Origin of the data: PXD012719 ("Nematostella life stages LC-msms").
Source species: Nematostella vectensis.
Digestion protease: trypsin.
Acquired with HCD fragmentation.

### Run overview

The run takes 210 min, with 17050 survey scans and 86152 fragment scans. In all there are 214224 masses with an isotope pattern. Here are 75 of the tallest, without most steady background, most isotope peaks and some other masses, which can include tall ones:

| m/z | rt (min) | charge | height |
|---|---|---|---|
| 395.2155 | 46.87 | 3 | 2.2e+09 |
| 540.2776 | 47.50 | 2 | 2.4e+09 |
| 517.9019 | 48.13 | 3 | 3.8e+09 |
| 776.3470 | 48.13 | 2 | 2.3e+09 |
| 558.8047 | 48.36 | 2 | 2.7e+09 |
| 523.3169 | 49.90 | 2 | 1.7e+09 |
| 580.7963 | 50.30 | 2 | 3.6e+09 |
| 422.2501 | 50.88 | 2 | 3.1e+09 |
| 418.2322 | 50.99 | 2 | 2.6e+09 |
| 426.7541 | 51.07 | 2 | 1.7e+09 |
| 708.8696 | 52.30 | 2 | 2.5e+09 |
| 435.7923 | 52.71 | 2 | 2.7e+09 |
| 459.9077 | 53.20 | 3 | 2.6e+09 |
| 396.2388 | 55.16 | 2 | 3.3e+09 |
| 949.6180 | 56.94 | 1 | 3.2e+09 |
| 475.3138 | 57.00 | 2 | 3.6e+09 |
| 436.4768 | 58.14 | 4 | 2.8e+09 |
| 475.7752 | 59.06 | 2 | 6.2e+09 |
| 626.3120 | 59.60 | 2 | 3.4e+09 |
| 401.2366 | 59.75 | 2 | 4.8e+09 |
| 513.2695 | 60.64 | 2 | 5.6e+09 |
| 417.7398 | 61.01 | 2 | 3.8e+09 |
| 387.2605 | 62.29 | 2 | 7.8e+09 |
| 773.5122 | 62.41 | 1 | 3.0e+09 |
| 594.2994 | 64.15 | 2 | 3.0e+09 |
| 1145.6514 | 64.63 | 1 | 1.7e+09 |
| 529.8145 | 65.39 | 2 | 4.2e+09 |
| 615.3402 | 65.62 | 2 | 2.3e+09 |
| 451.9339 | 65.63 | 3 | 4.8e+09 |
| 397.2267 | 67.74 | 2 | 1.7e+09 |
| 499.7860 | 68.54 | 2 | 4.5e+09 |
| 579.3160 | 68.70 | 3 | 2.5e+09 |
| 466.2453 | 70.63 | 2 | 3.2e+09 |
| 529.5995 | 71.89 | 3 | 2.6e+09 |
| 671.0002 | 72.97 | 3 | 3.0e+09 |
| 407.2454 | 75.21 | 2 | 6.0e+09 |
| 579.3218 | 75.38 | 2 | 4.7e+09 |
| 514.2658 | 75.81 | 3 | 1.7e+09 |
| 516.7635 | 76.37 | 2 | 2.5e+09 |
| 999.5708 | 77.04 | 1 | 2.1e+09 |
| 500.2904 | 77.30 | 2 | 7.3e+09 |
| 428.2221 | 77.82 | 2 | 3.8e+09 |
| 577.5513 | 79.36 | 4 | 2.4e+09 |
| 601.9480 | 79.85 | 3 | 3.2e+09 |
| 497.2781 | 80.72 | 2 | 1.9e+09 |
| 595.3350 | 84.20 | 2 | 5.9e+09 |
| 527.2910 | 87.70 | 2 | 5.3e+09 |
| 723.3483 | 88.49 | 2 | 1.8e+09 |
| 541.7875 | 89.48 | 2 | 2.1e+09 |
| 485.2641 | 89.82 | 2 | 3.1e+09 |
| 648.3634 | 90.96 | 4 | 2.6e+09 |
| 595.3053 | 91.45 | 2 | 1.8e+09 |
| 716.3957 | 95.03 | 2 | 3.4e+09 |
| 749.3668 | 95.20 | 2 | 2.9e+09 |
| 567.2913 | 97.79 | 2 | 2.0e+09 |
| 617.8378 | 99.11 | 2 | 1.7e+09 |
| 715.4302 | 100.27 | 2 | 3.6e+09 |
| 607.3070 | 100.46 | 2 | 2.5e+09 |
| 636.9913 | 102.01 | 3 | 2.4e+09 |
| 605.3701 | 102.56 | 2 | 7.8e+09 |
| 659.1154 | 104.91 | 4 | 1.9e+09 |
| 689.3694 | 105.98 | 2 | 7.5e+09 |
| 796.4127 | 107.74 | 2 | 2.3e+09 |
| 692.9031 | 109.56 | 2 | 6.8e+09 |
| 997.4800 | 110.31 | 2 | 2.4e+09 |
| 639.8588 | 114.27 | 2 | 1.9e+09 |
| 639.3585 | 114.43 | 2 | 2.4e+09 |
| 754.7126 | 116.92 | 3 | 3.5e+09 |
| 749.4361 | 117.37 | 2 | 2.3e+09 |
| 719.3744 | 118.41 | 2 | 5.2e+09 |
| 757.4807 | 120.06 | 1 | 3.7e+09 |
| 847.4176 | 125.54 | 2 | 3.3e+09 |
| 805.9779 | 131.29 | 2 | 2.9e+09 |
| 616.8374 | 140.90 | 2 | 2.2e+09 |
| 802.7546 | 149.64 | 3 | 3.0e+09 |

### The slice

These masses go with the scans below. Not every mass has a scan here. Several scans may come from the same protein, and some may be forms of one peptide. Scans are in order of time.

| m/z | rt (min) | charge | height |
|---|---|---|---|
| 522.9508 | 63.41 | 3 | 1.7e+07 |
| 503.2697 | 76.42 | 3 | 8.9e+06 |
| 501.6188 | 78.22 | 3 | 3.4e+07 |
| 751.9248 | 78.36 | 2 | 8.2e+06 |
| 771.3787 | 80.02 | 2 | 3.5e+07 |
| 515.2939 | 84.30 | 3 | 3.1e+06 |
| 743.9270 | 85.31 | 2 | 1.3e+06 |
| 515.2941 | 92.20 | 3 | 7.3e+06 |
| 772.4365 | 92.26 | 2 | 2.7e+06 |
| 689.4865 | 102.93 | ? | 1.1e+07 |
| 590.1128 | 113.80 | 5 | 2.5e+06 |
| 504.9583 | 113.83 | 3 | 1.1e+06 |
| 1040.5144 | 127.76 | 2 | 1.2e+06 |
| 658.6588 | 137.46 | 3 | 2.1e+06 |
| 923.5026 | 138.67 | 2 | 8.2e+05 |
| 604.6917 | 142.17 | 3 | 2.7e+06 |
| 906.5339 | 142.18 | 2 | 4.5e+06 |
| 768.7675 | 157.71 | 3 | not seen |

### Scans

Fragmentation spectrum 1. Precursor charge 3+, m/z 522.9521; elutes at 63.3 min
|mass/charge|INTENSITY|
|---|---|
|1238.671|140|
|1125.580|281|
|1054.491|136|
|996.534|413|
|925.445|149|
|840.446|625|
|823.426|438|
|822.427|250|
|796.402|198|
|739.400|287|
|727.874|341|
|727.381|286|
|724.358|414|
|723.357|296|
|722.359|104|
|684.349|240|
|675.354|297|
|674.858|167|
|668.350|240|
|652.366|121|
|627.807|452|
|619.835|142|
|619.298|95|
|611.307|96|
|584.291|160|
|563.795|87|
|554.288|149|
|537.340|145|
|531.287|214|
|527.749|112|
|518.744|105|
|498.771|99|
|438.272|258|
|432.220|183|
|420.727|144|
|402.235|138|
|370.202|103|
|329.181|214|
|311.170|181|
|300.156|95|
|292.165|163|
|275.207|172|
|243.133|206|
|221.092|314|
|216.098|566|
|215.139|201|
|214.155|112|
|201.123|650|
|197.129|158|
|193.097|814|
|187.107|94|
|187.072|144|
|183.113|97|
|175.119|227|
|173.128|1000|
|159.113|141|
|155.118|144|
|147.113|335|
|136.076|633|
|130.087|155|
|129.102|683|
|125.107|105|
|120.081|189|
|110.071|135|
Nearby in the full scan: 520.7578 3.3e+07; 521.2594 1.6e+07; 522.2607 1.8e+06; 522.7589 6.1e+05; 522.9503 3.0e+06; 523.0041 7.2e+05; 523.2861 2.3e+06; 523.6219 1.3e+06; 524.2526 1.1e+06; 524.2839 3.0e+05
Potential peptides: {"LSQLEGVTSDVYKK": "99%"}
Source protein: Vacuolar protein sorting-associated protein 35 (NEMVEDRAFT_v1g161846, A7RRD4)
Ion assignments:
173.128 a(2)
129.102 y(1)-H2O
201.123 b(2)
136.076 immonium Y
840.446 y(7)
216.098 int SQ
823.426 y(7)-NH3
996.534 y(9)
147.113 y(1)
675.354 y(12)-NH3++
739.400 y(6)
727.381 y(13)++
1125.580 y(10)
438.272 y(3)
822.427 y(7)-H2O
329.181 b(3)
243.133 int LE
215.139 int LE-CO
311.170 b(3)-H2O
275.207 y(2)
674.858 y(12)-H2O++
292.165 int YK
130.087 y(1)-NH3
537.340 y(4)
420.727 y(7)++
187.072 int EG
619.835 y(11)++
1238.671 y(11)
652.366 y(5)
370.202 y(6)++
498.771 y(9)++
183.113 b(2)-H2O
611.307 b(6)-NH3
300.156 int LEG

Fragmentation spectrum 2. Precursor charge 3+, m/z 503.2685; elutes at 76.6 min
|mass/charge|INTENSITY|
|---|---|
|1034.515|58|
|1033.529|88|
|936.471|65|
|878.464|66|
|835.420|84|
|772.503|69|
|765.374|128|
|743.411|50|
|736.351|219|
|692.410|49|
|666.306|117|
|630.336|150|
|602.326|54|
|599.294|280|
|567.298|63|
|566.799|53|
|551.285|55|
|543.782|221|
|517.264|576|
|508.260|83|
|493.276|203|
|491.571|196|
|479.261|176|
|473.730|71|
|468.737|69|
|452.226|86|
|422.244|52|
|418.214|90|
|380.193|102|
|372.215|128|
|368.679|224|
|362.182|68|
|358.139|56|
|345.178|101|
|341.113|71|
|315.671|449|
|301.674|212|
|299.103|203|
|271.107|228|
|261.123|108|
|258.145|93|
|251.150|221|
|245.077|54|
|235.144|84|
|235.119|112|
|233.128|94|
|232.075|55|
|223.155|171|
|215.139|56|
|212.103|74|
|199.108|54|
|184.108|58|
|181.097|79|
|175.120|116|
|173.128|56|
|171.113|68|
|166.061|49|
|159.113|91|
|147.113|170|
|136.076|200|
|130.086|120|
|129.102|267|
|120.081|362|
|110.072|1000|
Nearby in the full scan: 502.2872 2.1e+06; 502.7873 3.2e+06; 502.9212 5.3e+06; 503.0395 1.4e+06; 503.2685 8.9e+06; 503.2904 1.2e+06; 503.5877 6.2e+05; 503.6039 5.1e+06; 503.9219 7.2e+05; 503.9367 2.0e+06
Potential peptides: {"HLELHLVDEFQK": "99%"}
Source protein: Vacuolar protein sorting-associated protein 35 (NEMVEDRAFT_v1g161846, A7RRD4)
Ion assignments:
110.072 immonium H
315.671 b(5)++
120.081 immonium F
129.102 y(1)-H2O
251.150 b(2)
543.782 b(9)++
493.276 b(4)
479.261 b(8)++
223.155 a(2)
147.113 y(1)
630.336 b(5)
765.374 y(6)
372.215 b(6)++
130.086 y(1)-NH3
666.306 y(5)
380.193 b(3)
258.145 y(2)-NH3
508.260 y(8)++
362.182 b(3)-H2O
878.464 y(7)
551.285 y(4)
245.077 int DE
422.244 y(3)
743.411 b(6)
Looks chimeric with: NPYVPTVHFNYR [z=3] - y(1) 175.120, b(2) 212.103, y(3) 452.226, y(4) 599.294, y(5) 736.351, y(6) 835.420, y(7) 936.471

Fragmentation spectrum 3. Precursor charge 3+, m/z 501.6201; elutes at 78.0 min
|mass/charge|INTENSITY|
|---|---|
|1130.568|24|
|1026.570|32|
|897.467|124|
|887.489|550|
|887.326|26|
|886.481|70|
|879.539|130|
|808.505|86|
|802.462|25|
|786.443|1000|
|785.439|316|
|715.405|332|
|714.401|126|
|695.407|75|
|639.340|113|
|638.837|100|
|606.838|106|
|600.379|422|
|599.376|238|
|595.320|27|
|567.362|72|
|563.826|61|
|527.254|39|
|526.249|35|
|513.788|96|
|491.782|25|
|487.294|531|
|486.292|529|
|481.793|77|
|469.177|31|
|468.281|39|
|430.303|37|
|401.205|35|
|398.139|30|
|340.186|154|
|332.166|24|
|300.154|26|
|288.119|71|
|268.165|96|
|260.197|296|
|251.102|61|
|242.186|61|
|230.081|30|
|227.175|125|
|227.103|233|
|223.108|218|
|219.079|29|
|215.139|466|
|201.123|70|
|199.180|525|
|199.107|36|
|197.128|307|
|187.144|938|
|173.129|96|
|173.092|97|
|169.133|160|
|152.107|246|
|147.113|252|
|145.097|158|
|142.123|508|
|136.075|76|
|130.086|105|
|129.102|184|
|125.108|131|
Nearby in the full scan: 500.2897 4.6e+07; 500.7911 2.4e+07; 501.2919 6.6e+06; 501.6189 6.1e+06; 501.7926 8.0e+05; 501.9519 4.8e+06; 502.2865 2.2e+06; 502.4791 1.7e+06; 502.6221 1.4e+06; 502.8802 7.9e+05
Potential peptides: {"IISYM[Oxidation]AIQHGLIK": "99%"}
Source protein: Uncharacterized protein (NEMVEDRAFT_v1g248130, A7SYQ0)
Ion assignments:
187.144 y(3)++
199.180 a(2)
260.197 y(2)
147.113 y(1)
129.102 y(1)-H2O
879.539 y(8)
227.175 b(2)
639.340 y(11)++ iso1
606.838 y(11)-CH4SO++
130.086 y(1)-NH3
638.837 y(11)++
513.788 y(9)++
808.505 y(7)
481.793 y(9)-CH4SO++
136.075 immonium Y
695.407 y(6)
567.362 y(5)
242.186 y(2)-H2O
430.303 y(4)
1026.570 y(9)
469.177 int SYM[Oxidation]A
398.139 int SYM[Oxidation]
595.320 y(10)++
1130.568 b(10)
332.166 int M[Oxidation]AI

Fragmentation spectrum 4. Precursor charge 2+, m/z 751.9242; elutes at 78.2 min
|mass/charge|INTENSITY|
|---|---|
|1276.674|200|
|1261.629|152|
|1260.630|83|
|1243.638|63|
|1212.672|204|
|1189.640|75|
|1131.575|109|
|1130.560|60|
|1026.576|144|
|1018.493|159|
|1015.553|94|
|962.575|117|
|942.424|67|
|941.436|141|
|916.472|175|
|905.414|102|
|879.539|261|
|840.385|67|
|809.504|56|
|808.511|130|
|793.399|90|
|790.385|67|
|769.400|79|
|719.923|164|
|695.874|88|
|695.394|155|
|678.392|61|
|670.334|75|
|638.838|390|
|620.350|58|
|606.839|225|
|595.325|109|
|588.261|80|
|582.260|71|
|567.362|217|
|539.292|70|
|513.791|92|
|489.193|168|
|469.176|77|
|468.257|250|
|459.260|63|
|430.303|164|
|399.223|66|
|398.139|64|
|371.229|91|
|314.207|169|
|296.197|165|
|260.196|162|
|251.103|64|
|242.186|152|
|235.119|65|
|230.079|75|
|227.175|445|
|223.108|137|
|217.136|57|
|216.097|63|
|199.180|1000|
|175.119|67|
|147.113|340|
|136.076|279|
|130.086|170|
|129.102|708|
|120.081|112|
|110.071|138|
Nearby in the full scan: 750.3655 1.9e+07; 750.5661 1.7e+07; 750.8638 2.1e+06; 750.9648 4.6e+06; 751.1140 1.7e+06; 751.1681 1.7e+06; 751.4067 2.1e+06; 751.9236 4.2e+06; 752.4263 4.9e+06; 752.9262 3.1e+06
The same neutral mass as scan 3, at another charge and at about the same time. Recurring here: that scan's y(4), y(5), y(7), y(8), y(9), y(9)++, y(10)++ and y(11)++.
Potential peptides: {"IISYM[Oxidation]AIQHGLIK": "99%"}
Source protein: Uncharacterized protein (NEMVEDRAFT_v1g248130, A7SYQ0)
Ion assignments:
199.180 a(2)
129.102 y(1)-H2O
227.175 b(2)
638.838 y(11)++
147.113 y(1)
136.076 immonium Y
879.539 y(8)
606.839 y(11)-CH4SO++
567.362 y(5)
1212.672 y(11)-CH4SO
1276.674 y(11)
130.086 y(1)-NH3
314.207 b(3)
296.197 b(3)-H2O
430.303 y(4)
719.923 precursor-CH4SO++
260.196 y(2)
242.186 y(2)-H2O
1026.576 y(9)
110.071 immonium H
223.108 int SY-CO
808.511 y(7)
962.575 y(9)-CH4SO
595.325 y(10)++
513.791 y(9)++
469.176 int SYM[Oxidation]A
1189.640 y(10)
251.103 int SY
398.139 int SYM[Oxidation]
459.260 b(4)-H2O
678.392 y(6)-NH3
1130.560 b(10)

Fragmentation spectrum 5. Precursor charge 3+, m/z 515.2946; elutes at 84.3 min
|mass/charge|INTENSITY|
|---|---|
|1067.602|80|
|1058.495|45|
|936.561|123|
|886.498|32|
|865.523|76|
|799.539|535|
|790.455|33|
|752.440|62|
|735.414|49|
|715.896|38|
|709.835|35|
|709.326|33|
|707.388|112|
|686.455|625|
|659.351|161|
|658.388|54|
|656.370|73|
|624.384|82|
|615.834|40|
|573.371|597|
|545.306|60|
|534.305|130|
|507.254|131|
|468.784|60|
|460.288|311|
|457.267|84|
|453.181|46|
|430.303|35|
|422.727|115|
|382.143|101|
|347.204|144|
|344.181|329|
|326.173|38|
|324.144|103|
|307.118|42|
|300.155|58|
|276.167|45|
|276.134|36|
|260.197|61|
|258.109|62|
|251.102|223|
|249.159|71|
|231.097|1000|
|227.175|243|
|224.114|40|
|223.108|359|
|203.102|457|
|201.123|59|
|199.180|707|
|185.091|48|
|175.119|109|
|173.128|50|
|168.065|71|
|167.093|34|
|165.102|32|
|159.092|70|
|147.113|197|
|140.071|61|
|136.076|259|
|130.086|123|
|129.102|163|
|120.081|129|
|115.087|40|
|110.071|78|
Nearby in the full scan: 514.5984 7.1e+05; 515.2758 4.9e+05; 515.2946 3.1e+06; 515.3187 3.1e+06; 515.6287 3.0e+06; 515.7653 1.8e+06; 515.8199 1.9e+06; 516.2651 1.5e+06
Relative to scan 3, this peptide measures about 41.02 Da heavier. The peaks in common include scan 3's b(2), y(1), y(2) and y(4). Moved by the same mass, divided by the ion's charge: scan 3's y(9) to 1067.602, y(9)++ to 534.305, y(10)++ to 615.834, y(11)++ to 659.351.
Potential peptides: {"IISYMAIQH[Carbamidomethyl]GLIK": "75%"}
Source protein: Uncharacterized protein (NEMVEDRAFT_v1g248130, A7SYQ0), if the peptide is right
Ion assignments:
199.180 a(2)
136.076 immonium Y
227.175 b(2)
147.113 y(1)
129.102 y(1)-H2O
659.351 y(11)++
534.305 y(9)++
936.561 y(8)
130.086 y(1)-NH3
707.388 y(12)-NH3++
382.143 int SYM
624.384 y(5)
1067.602 y(9)
110.071 immonium H
865.523 y(7)
752.440 y(6)
260.197 y(2)
468.784 y(8)++
735.414 y(6)-NH3
453.181 int SYMA
615.834 y(10)++
715.896 y(12)++
430.303 y(4)

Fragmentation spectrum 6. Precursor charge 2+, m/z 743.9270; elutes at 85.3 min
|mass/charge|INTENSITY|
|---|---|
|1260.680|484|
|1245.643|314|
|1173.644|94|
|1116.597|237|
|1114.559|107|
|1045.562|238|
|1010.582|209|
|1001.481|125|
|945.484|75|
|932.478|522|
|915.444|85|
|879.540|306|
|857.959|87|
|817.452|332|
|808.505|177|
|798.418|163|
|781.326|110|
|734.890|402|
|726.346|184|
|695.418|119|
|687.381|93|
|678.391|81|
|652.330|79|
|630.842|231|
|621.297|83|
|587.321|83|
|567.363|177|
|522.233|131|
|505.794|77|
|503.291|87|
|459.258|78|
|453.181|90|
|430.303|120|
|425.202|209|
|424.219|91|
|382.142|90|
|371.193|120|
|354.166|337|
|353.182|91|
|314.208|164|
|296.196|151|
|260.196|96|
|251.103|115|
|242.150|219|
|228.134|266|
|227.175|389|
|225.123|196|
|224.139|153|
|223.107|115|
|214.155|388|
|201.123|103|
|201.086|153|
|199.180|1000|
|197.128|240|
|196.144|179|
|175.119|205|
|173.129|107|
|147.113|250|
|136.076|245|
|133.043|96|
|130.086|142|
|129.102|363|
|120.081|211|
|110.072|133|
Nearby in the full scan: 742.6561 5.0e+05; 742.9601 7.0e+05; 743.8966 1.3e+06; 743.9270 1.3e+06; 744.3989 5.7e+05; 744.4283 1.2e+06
Against scan 4, the neutral mass is about 15.99 Da lighter. The peaks in common include that scan's b(2), b(3), y(1), y(2), y(4), y(5), y(7) and y(8). Shifted by that mass, divided by the ion's charge: scan 4's y(9) to 1010.582, y(9)++ to 505.794, y(10) to 1173.644, y(10)++ to 587.321, y(11) to 1260.680.
Potential peptides: {"IISYMAIQHGLIK": "99%"}
Source protein: Uncharacterized protein (NEMVEDRAFT_v1g248130, A7SYQ0)
Ion assignments:
199.180 a(2)
1260.680 y(11)
227.175 b(2)
214.155 int IQ-CO
129.102 y(1)-H2O
879.540 y(8)
147.113 y(1)
136.076 immonium Y
630.842 y(11)++
242.150 int IQ
1010.582 y(9)
567.363 y(5)
808.505 y(7)
314.208 b(3)
296.196 b(3)-H2O
130.086 y(1)-NH3
110.072 immonium H
430.303 y(4)
695.418 y(6)
223.107 int SY-CO
251.103 int SY
173.129 int IS-CO
201.123 int IS
260.196 y(2)
1173.644 y(10)
687.381 y(12)++
382.142 int SYM
453.181 int SYMA
587.321 y(10)++
678.391 y(6)-NH3
459.258 b(4)-H2O
505.794 y(9)++

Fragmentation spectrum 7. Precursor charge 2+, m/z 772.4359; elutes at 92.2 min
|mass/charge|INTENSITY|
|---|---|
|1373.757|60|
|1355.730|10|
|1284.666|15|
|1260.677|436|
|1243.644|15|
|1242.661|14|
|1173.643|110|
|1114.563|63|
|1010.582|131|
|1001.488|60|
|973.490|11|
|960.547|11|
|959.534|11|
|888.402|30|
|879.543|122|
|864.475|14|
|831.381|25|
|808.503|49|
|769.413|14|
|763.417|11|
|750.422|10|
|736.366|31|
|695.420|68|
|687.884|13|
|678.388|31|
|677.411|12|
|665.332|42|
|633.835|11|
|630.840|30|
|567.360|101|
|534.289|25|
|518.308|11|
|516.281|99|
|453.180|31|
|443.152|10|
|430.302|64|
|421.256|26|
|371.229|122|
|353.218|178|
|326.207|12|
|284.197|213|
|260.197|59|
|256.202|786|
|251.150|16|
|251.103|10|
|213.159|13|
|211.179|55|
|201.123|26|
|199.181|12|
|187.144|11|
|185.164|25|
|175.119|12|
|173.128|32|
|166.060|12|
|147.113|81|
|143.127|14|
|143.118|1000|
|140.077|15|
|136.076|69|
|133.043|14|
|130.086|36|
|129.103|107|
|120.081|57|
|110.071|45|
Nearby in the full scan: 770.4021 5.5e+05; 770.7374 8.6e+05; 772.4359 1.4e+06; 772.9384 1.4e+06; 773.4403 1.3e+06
Relative to scan 6, the neutral mass is about 57.02 Da heavier. Recurring here: that scan's y(5), y(6), y(7), y(8), y(9), y(10), y(11) and y(11)++. Moved by the same mass: scan 6's b(2) to 284.197, b(3) to 371.229.
Potential peptides: {"[Carbamidomethyl]-IISYMAIQHGLIK": "70%"}
Source protein: Uncharacterized protein (NEMVEDRAFT_v1g248130, A7SYQ0), if the peptide is right
Ion assignments:
143.118 a(1)
256.202 a(2)
1260.677 y(11)
284.197 b(2)
353.218 b(3)-H2O
1010.582 y(9)
371.229 b(3)
879.543 y(8)
1173.643 y(10)
129.103 y(1)-H2O
567.360 y(5)
516.281 b(4)-H2O
147.113 y(1)
136.076 immonium Y
695.420 y(6)
430.302 y(4)
1114.563 b(9)
1373.757 y(12)
260.197 y(2)
808.503 y(7)
110.071 immonium H
665.332 b(5)
130.086 y(1)-NH3
173.128 int IS-CO
736.366 b(6)
453.180 int SYMA
678.388 y(6)-NH3
630.840 y(11)++
421.256 int HGLI
201.123 int IS
534.289 b(4)
1243.644 y(11)-NH3
1284.666 b(11)
1242.661 y(11)-H2O
633.835 b(11)-H2O++
251.103 int SY

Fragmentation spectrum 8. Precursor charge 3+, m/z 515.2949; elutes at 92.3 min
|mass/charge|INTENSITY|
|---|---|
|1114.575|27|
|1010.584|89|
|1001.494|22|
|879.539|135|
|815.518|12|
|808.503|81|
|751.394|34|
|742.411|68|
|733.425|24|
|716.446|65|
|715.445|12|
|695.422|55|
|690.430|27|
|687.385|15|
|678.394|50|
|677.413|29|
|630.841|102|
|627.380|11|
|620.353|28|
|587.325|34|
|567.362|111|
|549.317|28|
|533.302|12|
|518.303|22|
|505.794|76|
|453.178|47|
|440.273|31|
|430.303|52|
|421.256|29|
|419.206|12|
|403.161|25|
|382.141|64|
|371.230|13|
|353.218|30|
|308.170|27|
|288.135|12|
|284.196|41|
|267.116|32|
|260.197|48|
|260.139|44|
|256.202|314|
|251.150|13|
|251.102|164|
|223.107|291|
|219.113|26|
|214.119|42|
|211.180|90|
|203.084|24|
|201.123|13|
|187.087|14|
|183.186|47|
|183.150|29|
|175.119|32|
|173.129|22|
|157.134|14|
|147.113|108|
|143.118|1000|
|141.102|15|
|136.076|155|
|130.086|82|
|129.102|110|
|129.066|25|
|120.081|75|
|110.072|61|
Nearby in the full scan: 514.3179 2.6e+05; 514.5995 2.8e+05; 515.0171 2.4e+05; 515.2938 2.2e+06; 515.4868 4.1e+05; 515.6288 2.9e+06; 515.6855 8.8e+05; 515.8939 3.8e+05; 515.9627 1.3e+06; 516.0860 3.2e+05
Compared with scan 6, the neutral mass is about 57.02 Da heavier. Shared peaks include that scan's y(6), y(7), y(8), y(9), y(9)++, y(10)++, y(11)++ and y(12)++. Moved by the same mass: that scan's b(2) to 284.196, b(3) to 371.230.
Potential peptides: {"[Carbamidomethyl]-IISYMAIQHGLIK": "85%"}
Source protein: Uncharacterized protein (NEMVEDRAFT_v1g248130, A7SYQ0)
Ion assignments:
143.118 a(1)
256.202 a(2)
223.107 int SY-CO
251.102 int SY
136.076 immonium Y
879.539 y(8)
567.362 y(5)
129.102 y(1)-H2O
147.113 y(1)
630.841 y(11)++
1010.584 y(9)
130.086 y(1)-NH3
808.503 y(7)
505.794 y(9)++
382.141 int SYM
110.072 immonium H
695.422 y(6)
430.303 y(4)
678.394 y(6)-NH3
260.197 y(2)
453.178 int SYMA
284.196 b(2)
587.325 y(10)++
440.273 y(8)++
353.218 b(3)-H2O
421.256 int HGLI
1114.575 b(9)
308.170 int HGL
203.084 int MA
173.129 int IS-CO
687.385 y(12)++
371.230 b(3)
201.123 int IS

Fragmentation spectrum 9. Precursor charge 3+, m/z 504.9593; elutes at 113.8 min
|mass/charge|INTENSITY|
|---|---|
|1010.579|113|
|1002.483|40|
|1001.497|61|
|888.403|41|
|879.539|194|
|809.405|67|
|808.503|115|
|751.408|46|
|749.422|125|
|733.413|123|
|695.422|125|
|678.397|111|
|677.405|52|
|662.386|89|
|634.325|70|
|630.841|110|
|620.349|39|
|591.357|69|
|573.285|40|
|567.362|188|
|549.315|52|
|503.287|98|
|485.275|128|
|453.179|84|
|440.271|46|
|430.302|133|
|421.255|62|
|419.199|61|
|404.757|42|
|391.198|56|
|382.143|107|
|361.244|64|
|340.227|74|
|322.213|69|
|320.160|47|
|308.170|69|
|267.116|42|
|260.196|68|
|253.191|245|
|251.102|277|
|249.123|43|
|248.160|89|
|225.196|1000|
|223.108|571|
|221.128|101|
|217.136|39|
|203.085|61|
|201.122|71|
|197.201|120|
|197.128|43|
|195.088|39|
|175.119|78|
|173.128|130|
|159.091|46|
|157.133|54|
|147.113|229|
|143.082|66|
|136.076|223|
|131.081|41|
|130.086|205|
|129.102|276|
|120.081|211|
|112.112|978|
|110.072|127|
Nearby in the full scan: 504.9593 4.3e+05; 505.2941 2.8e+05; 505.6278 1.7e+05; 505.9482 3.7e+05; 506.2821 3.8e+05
Against scan 6, the neutral mass is about 26.02 Da heavier. The peaks in common include that scan's y(2), y(4), y(5), y(6), y(7), y(8), y(9) and y(11)++. Shifted by that mass: scan 6's b(2) to 253.191, b(3) to 340.227.
Potential peptides: {"[Delta:H(2)C(2)]-IISYMAIQHGLIK": "85%"}
Source protein: Uncharacterized protein (NEMVEDRAFT_v1g248130, A7SYQ0)
Ion assignments:
225.196 a(2)
112.112 a(1)
223.108 int SY-CO
251.102 int SY
129.102 y(1)-H2O
253.191 b(2)
147.113 y(1)
136.076 immonium Y
130.086 y(1)-NH3
879.539 y(8)
567.362 y(5)
430.302 y(4)
173.128 int IS-CO
485.275 b(4)-H2O
110.072 immonium H
695.422 y(6)
808.503 y(7)
1010.579 y(9)
678.397 y(6)-NH3
630.841 y(11)++
382.143 int SYM
503.287 b(4)
453.179 int SYMA
340.227 b(3)
201.122 int IS
634.325 b(5)
308.170 int HGL
322.213 b(3)-H2O
260.196 y(2)
421.255 int HGLI
203.085 int MA
440.271 y(8)++
404.757 y(7)++
195.088 int HG

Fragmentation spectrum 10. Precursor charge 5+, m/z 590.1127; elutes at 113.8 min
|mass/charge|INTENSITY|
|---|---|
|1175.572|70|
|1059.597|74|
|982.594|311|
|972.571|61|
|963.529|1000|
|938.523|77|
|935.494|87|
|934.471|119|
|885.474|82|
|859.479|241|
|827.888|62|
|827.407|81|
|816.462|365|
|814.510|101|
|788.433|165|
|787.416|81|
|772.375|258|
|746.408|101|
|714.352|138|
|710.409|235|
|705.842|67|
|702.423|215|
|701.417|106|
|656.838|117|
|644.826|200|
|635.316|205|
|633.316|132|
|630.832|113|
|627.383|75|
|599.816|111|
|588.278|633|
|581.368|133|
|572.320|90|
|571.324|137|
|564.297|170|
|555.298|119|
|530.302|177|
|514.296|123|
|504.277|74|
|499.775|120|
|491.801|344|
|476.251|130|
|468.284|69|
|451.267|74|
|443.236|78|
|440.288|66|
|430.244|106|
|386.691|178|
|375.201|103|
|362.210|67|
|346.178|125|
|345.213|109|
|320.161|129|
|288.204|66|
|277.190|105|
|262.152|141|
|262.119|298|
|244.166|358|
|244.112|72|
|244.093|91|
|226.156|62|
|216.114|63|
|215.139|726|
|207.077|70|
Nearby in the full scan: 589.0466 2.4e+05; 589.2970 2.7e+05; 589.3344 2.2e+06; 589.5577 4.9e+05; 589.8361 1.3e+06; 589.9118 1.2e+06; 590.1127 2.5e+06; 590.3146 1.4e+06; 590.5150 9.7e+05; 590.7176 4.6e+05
Potential peptides: {"LMTHHQALQDIIEDQLSLASIHYLR picked at isotope +1": "90%"}
Source protein: Intraflagellar transport protein 56 (NEMVEDRAFT_v1g138962, A7SZB0)
Ion assignments:
588.278 b(10)++
859.479 y(7)
702.423 y(5) iso1
644.826 b(11)++
530.302 y(9)++
788.433 y(6)
346.178 b(3)
430.244 y(7)++
701.417 y(5)
1059.597 y(9)
451.267 y(3)
1175.572 b(10)
288.204 y(2)
972.571 y(8)

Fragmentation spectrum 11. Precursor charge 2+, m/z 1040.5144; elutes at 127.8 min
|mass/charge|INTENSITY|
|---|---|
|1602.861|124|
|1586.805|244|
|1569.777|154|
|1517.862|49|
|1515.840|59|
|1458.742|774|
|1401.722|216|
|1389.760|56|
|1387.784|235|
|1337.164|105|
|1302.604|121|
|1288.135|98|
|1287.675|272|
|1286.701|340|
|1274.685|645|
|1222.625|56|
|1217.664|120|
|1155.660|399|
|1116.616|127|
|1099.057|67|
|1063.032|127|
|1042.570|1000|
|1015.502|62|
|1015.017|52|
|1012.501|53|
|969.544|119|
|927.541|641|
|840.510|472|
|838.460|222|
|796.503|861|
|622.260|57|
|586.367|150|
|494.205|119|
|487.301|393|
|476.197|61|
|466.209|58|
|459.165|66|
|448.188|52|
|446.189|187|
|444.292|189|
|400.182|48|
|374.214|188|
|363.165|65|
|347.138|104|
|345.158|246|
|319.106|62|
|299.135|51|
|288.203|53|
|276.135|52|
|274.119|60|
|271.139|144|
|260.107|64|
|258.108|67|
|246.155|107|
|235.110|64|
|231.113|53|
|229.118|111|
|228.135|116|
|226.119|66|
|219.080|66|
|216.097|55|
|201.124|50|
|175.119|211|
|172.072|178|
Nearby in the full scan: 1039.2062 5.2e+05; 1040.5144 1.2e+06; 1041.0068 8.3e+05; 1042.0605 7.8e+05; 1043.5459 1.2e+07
Potential peptides: {"GAMSFQGDMIDMPLVLQAR": "90%"}
Source protein: Citramalyl-CoA lyase, mitochondrial (NEMVEDRAFT_v1g179528, A7RLV7)
Ion assignments:
1042.570 y(9)
796.503 y(7)
1458.742 y(13)
927.541 y(8)
1155.660 y(10)
487.301 y(4)
1286.701 y(11)
345.158 int SFQ-H2O
1586.805 y(14)
1401.722 y(12)
175.119 y(1)
374.214 y(3)
1569.777 y(14)-NH3
586.367 y(5)
494.205 b(5)
229.118 int ID
246.155 y(2)
347.138 b(4)
219.080 int MS
363.165 int SFQ
235.110 int SF
260.107 b(3)
476.197 b(5)-H2O
466.209 a(5)
622.260 b(6)
276.135 int FQ
201.124 int ID-CO

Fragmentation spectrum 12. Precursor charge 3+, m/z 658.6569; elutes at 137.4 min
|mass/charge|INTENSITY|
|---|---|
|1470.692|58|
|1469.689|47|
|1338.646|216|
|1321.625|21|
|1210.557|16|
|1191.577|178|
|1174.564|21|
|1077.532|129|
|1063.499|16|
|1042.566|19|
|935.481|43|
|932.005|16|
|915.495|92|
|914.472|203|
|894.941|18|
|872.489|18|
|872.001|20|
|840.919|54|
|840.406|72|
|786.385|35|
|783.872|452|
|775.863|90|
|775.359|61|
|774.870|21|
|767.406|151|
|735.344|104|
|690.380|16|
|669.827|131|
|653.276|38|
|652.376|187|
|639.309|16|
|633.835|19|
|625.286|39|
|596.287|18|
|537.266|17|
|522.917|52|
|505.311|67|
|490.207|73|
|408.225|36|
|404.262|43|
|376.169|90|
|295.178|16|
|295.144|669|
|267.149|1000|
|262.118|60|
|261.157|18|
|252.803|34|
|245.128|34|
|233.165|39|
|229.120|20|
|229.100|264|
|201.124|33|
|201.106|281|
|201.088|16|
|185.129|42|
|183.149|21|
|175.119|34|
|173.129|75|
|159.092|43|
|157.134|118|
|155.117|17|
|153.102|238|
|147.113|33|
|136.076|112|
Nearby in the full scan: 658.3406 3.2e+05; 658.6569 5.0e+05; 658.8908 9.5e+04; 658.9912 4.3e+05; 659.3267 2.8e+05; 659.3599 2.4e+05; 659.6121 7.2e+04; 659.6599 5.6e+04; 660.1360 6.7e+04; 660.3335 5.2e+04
Potential peptides: {"FFIPMFNYFDFTTRK": "99%"}
Source protein: Vacuolar protein sorting-associated protein 35 (NEMVEDRAFT_v1g161846, A7RRD4)
Ion assignments:
267.149 a(2)
295.144 b(2)
783.872 y(12)++
201.106 int PM-CO
229.100 int PM
1338.646 y(10)
914.472 y(7)
652.376 y(5)
1191.577 y(9)
767.406 y(6)
669.827 y(10)++
1077.532 y(8)
136.076 immonium Y
735.344 y(11)++
775.863 y(12)-NH3++ iso1
376.169 int PMF
840.406 y(13)++
505.311 y(4)
775.359 y(12)-NH3++
262.118 int FN
522.917 y(12)+++
404.262 y(3)
233.165 int FI-CO
653.276 int PMFNY
408.225 b(3)
147.113 y(1)
1174.564 y(9)-NH3
1321.625 y(10)-NH3
774.870 y(12)-H2O++
596.287 y(9)++
261.157 int FI

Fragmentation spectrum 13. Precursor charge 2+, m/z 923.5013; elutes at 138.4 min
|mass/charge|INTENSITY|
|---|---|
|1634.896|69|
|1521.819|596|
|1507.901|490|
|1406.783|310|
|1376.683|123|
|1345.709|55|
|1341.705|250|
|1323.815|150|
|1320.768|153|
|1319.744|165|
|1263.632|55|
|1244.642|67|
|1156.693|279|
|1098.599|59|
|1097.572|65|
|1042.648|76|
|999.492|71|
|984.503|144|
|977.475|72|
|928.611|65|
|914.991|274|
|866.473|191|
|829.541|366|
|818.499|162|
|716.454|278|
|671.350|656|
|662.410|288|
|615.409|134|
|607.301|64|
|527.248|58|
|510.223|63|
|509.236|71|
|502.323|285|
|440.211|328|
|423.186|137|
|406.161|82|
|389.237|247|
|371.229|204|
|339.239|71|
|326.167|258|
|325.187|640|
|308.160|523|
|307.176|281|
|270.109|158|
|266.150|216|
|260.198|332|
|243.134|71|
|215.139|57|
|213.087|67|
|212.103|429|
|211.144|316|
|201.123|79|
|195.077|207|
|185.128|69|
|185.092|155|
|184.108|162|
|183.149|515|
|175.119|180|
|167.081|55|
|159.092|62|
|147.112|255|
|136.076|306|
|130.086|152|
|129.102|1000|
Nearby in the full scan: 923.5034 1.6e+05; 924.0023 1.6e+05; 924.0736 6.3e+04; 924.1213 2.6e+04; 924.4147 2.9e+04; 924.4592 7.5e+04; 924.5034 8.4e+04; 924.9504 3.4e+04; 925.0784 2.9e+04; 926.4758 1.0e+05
Potential peptides: {"NPIDSYNNVLTLLELK": "99%"}
Source protein: Vacuolar protein sorting-associated protein 35 (NEMVEDRAFT_v1g161846, A7RRD4)
Ion assignments:
129.102 y(1)-H2O
325.187 b(3)
1521.819 y(13)
308.160 b(3)-NH3
183.149 int PI-CO
212.103 b(2)
829.541 y(7)
260.198 y(2)
440.211 b(4)
211.144 int PI
1406.783 y(12)
136.076 immonium Y
502.323 y(4)
307.176 b(3)-H2O
1156.693 y(10)
716.454 y(6)
914.991 precursor-NH3++
147.112 y(1)
389.237 y(3)
195.077 b(2)-NH3
371.229 y(3)-H2O
866.473 y(15)++
1319.744 y(11)
184.108 a(2)
130.086 y(1)-NH3
423.186 b(4)-NH3
615.409 y(5)
1042.648 y(9)
243.134 int LE
509.236 b(5)-H2O
1634.896 y(14)
928.611 y(8)
510.223 b(5)-NH3
527.248 b(5)
215.139 int LT

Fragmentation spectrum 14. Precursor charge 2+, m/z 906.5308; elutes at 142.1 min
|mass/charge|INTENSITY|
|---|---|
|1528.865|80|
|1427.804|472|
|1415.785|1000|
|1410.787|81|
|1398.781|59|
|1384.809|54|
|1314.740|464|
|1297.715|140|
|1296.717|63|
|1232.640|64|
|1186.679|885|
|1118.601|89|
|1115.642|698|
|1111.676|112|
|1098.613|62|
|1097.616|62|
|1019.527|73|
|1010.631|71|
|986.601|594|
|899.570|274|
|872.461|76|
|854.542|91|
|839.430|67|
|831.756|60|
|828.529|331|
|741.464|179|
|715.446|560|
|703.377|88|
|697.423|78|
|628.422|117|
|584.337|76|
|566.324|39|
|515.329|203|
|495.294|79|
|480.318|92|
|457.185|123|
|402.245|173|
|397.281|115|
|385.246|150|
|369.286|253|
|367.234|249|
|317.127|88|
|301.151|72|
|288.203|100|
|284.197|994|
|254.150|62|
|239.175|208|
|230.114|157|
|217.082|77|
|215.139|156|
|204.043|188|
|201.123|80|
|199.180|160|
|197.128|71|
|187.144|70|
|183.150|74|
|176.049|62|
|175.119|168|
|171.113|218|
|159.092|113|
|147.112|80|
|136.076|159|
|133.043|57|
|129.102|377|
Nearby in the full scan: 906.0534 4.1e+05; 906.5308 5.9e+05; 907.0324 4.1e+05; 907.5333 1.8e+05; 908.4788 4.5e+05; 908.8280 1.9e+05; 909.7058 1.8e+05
Potential peptides: {"IGLITQAESAISLLNLR": "99%"}
Source protein: Citramalyl-CoA lyase, mitochondrial (NEMVEDRAFT_v1g179528, A7RLV7)
Ion assignments:
1415.785 y(13)
284.197 b(3)
1186.679 y(11)
1115.642 y(10)
986.601 y(9)
715.446 y(6)
1314.740 y(12)
828.529 y(7)
899.570 y(8)
369.286 a(4)
171.113 b(2)
515.329 y(4)
402.245 y(3)
175.119 y(1)
230.114 int TQ
215.139 int IT
385.246 int GLIT
397.281 b(4)
288.203 y(2)
480.318 b(5)-H2O
1528.865 y(14)
201.123 int IS
697.423 b(7)
217.082 int ES
301.151 int TQA
197.128 int IT-H2O
187.144 int IT-CO
1296.717 y(12)-H2O
1098.613 y(10)-NH3
1097.616 b(11)

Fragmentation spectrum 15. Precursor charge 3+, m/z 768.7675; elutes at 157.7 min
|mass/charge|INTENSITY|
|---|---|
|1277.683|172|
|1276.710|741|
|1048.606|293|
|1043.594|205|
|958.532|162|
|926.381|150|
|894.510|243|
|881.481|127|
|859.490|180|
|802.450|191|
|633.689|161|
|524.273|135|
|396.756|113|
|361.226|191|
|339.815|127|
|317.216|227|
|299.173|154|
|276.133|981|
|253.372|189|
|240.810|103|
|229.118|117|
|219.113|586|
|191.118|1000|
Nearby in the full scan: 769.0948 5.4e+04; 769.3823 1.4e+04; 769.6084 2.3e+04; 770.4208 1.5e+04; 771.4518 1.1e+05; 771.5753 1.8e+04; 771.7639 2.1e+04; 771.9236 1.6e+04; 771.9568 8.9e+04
Potential peptides: {"AFGLQAIDLVDIDFKDLIGLK": "90%"}
Source protein: Citramalyl-CoA lyase, mitochondrial (NEMVEDRAFT_v1g179528, A7RLV7)
Ion assignments:
191.118 a(2)
276.133 b(3)
1276.710 y(11)
219.113 b(2)
1048.606 y(9)
894.510 y(16)++
317.216 y(3)
1043.594 y(19)++
802.450 y(14)++
958.532 y(17)++
299.173 int GLQ
229.118 int ID

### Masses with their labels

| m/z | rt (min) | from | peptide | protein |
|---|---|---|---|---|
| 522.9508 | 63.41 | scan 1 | LSQLEGVTSDVYKK | Vacuolar protein sorting-associated protein 35 (A7RRD4) |
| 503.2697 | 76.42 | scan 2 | HLELHLVDEFQK | Vacuolar protein sorting-associated protein 35 (A7RRD4) |
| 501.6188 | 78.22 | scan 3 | IISYM[Oxidation]AIQHGLIK | Uncharacterized protein (A7SYQ0) |
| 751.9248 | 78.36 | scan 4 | IISYM[Oxidation]AIQHGLIK | Uncharacterized protein (A7SYQ0) |
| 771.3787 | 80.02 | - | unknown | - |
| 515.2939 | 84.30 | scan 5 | IISYMAIQH[Carbamidomethyl]GLIK (uncertain) | Uncharacterized protein (A7SYQ0), if the peptide is right |
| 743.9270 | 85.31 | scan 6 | IISYMAIQHGLIK | Uncharacterized protein (A7SYQ0) |
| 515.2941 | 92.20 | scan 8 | [Carbamidomethyl]-IISYMAIQHGLIK | Uncharacterized protein (A7SYQ0) |
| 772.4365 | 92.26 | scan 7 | [Carbamidomethyl]-IISYMAIQHGLIK (uncertain) | Uncharacterized protein (A7SYQ0), if the peptide is right |
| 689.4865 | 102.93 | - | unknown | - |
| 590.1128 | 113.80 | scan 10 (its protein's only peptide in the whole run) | LMTHHQALQDIIEDQLSLASIHYLR picked at isotope +1 | Intraflagellar transport protein 56 (A7SZB0) (rests on one peptide) |
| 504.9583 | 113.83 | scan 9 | [Delta:H(2)C(2)]-IISYMAIQHGLIK | Uncharacterized protein (A7SYQ0) |
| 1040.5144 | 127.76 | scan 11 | GAMSFQGDMIDMPLVLQAR | Citramalyl-CoA lyase, mitochondrial (A7RLV7) |
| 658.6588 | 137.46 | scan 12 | FFIPMFNYFDFTTRK | Vacuolar protein sorting-associated protein 35 (A7RRD4) |
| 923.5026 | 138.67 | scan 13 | NPIDSYNNVLTLLELK | Vacuolar protein sorting-associated protein 35 (A7RRD4) |
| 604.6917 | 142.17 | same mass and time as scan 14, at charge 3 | IGLITQAESAISLLNLR | Citramalyl-CoA lyase, mitochondrial (A7RLV7) |
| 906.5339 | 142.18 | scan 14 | IGLITQAESAISLLNLR | Citramalyl-CoA lyase, mitochondrial (A7RLV7) |
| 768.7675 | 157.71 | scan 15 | AFGLQAIDLVDIDFKDLIGLK | Citramalyl-CoA lyase, mitochondrial (A7RLV7) |

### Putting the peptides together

- Scans 1, 2, 12 and 13: 4 peptides of Vacuolar protein sorting-associated protein 35 (NEMVEDRAFT_v1g161846, A7RRD4). These scans cover residues 47-58, 200-213 and 376-406 of its 768 residues.
- Scans 11, 14 and 15: 3 peptides of Citramalyl-CoA lyase, mitochondrial (NEMVEDRAFT_v1g179528, A7RLV7). These scans cover residues 112-128, 181-201 and 256-274 of its 285 residues.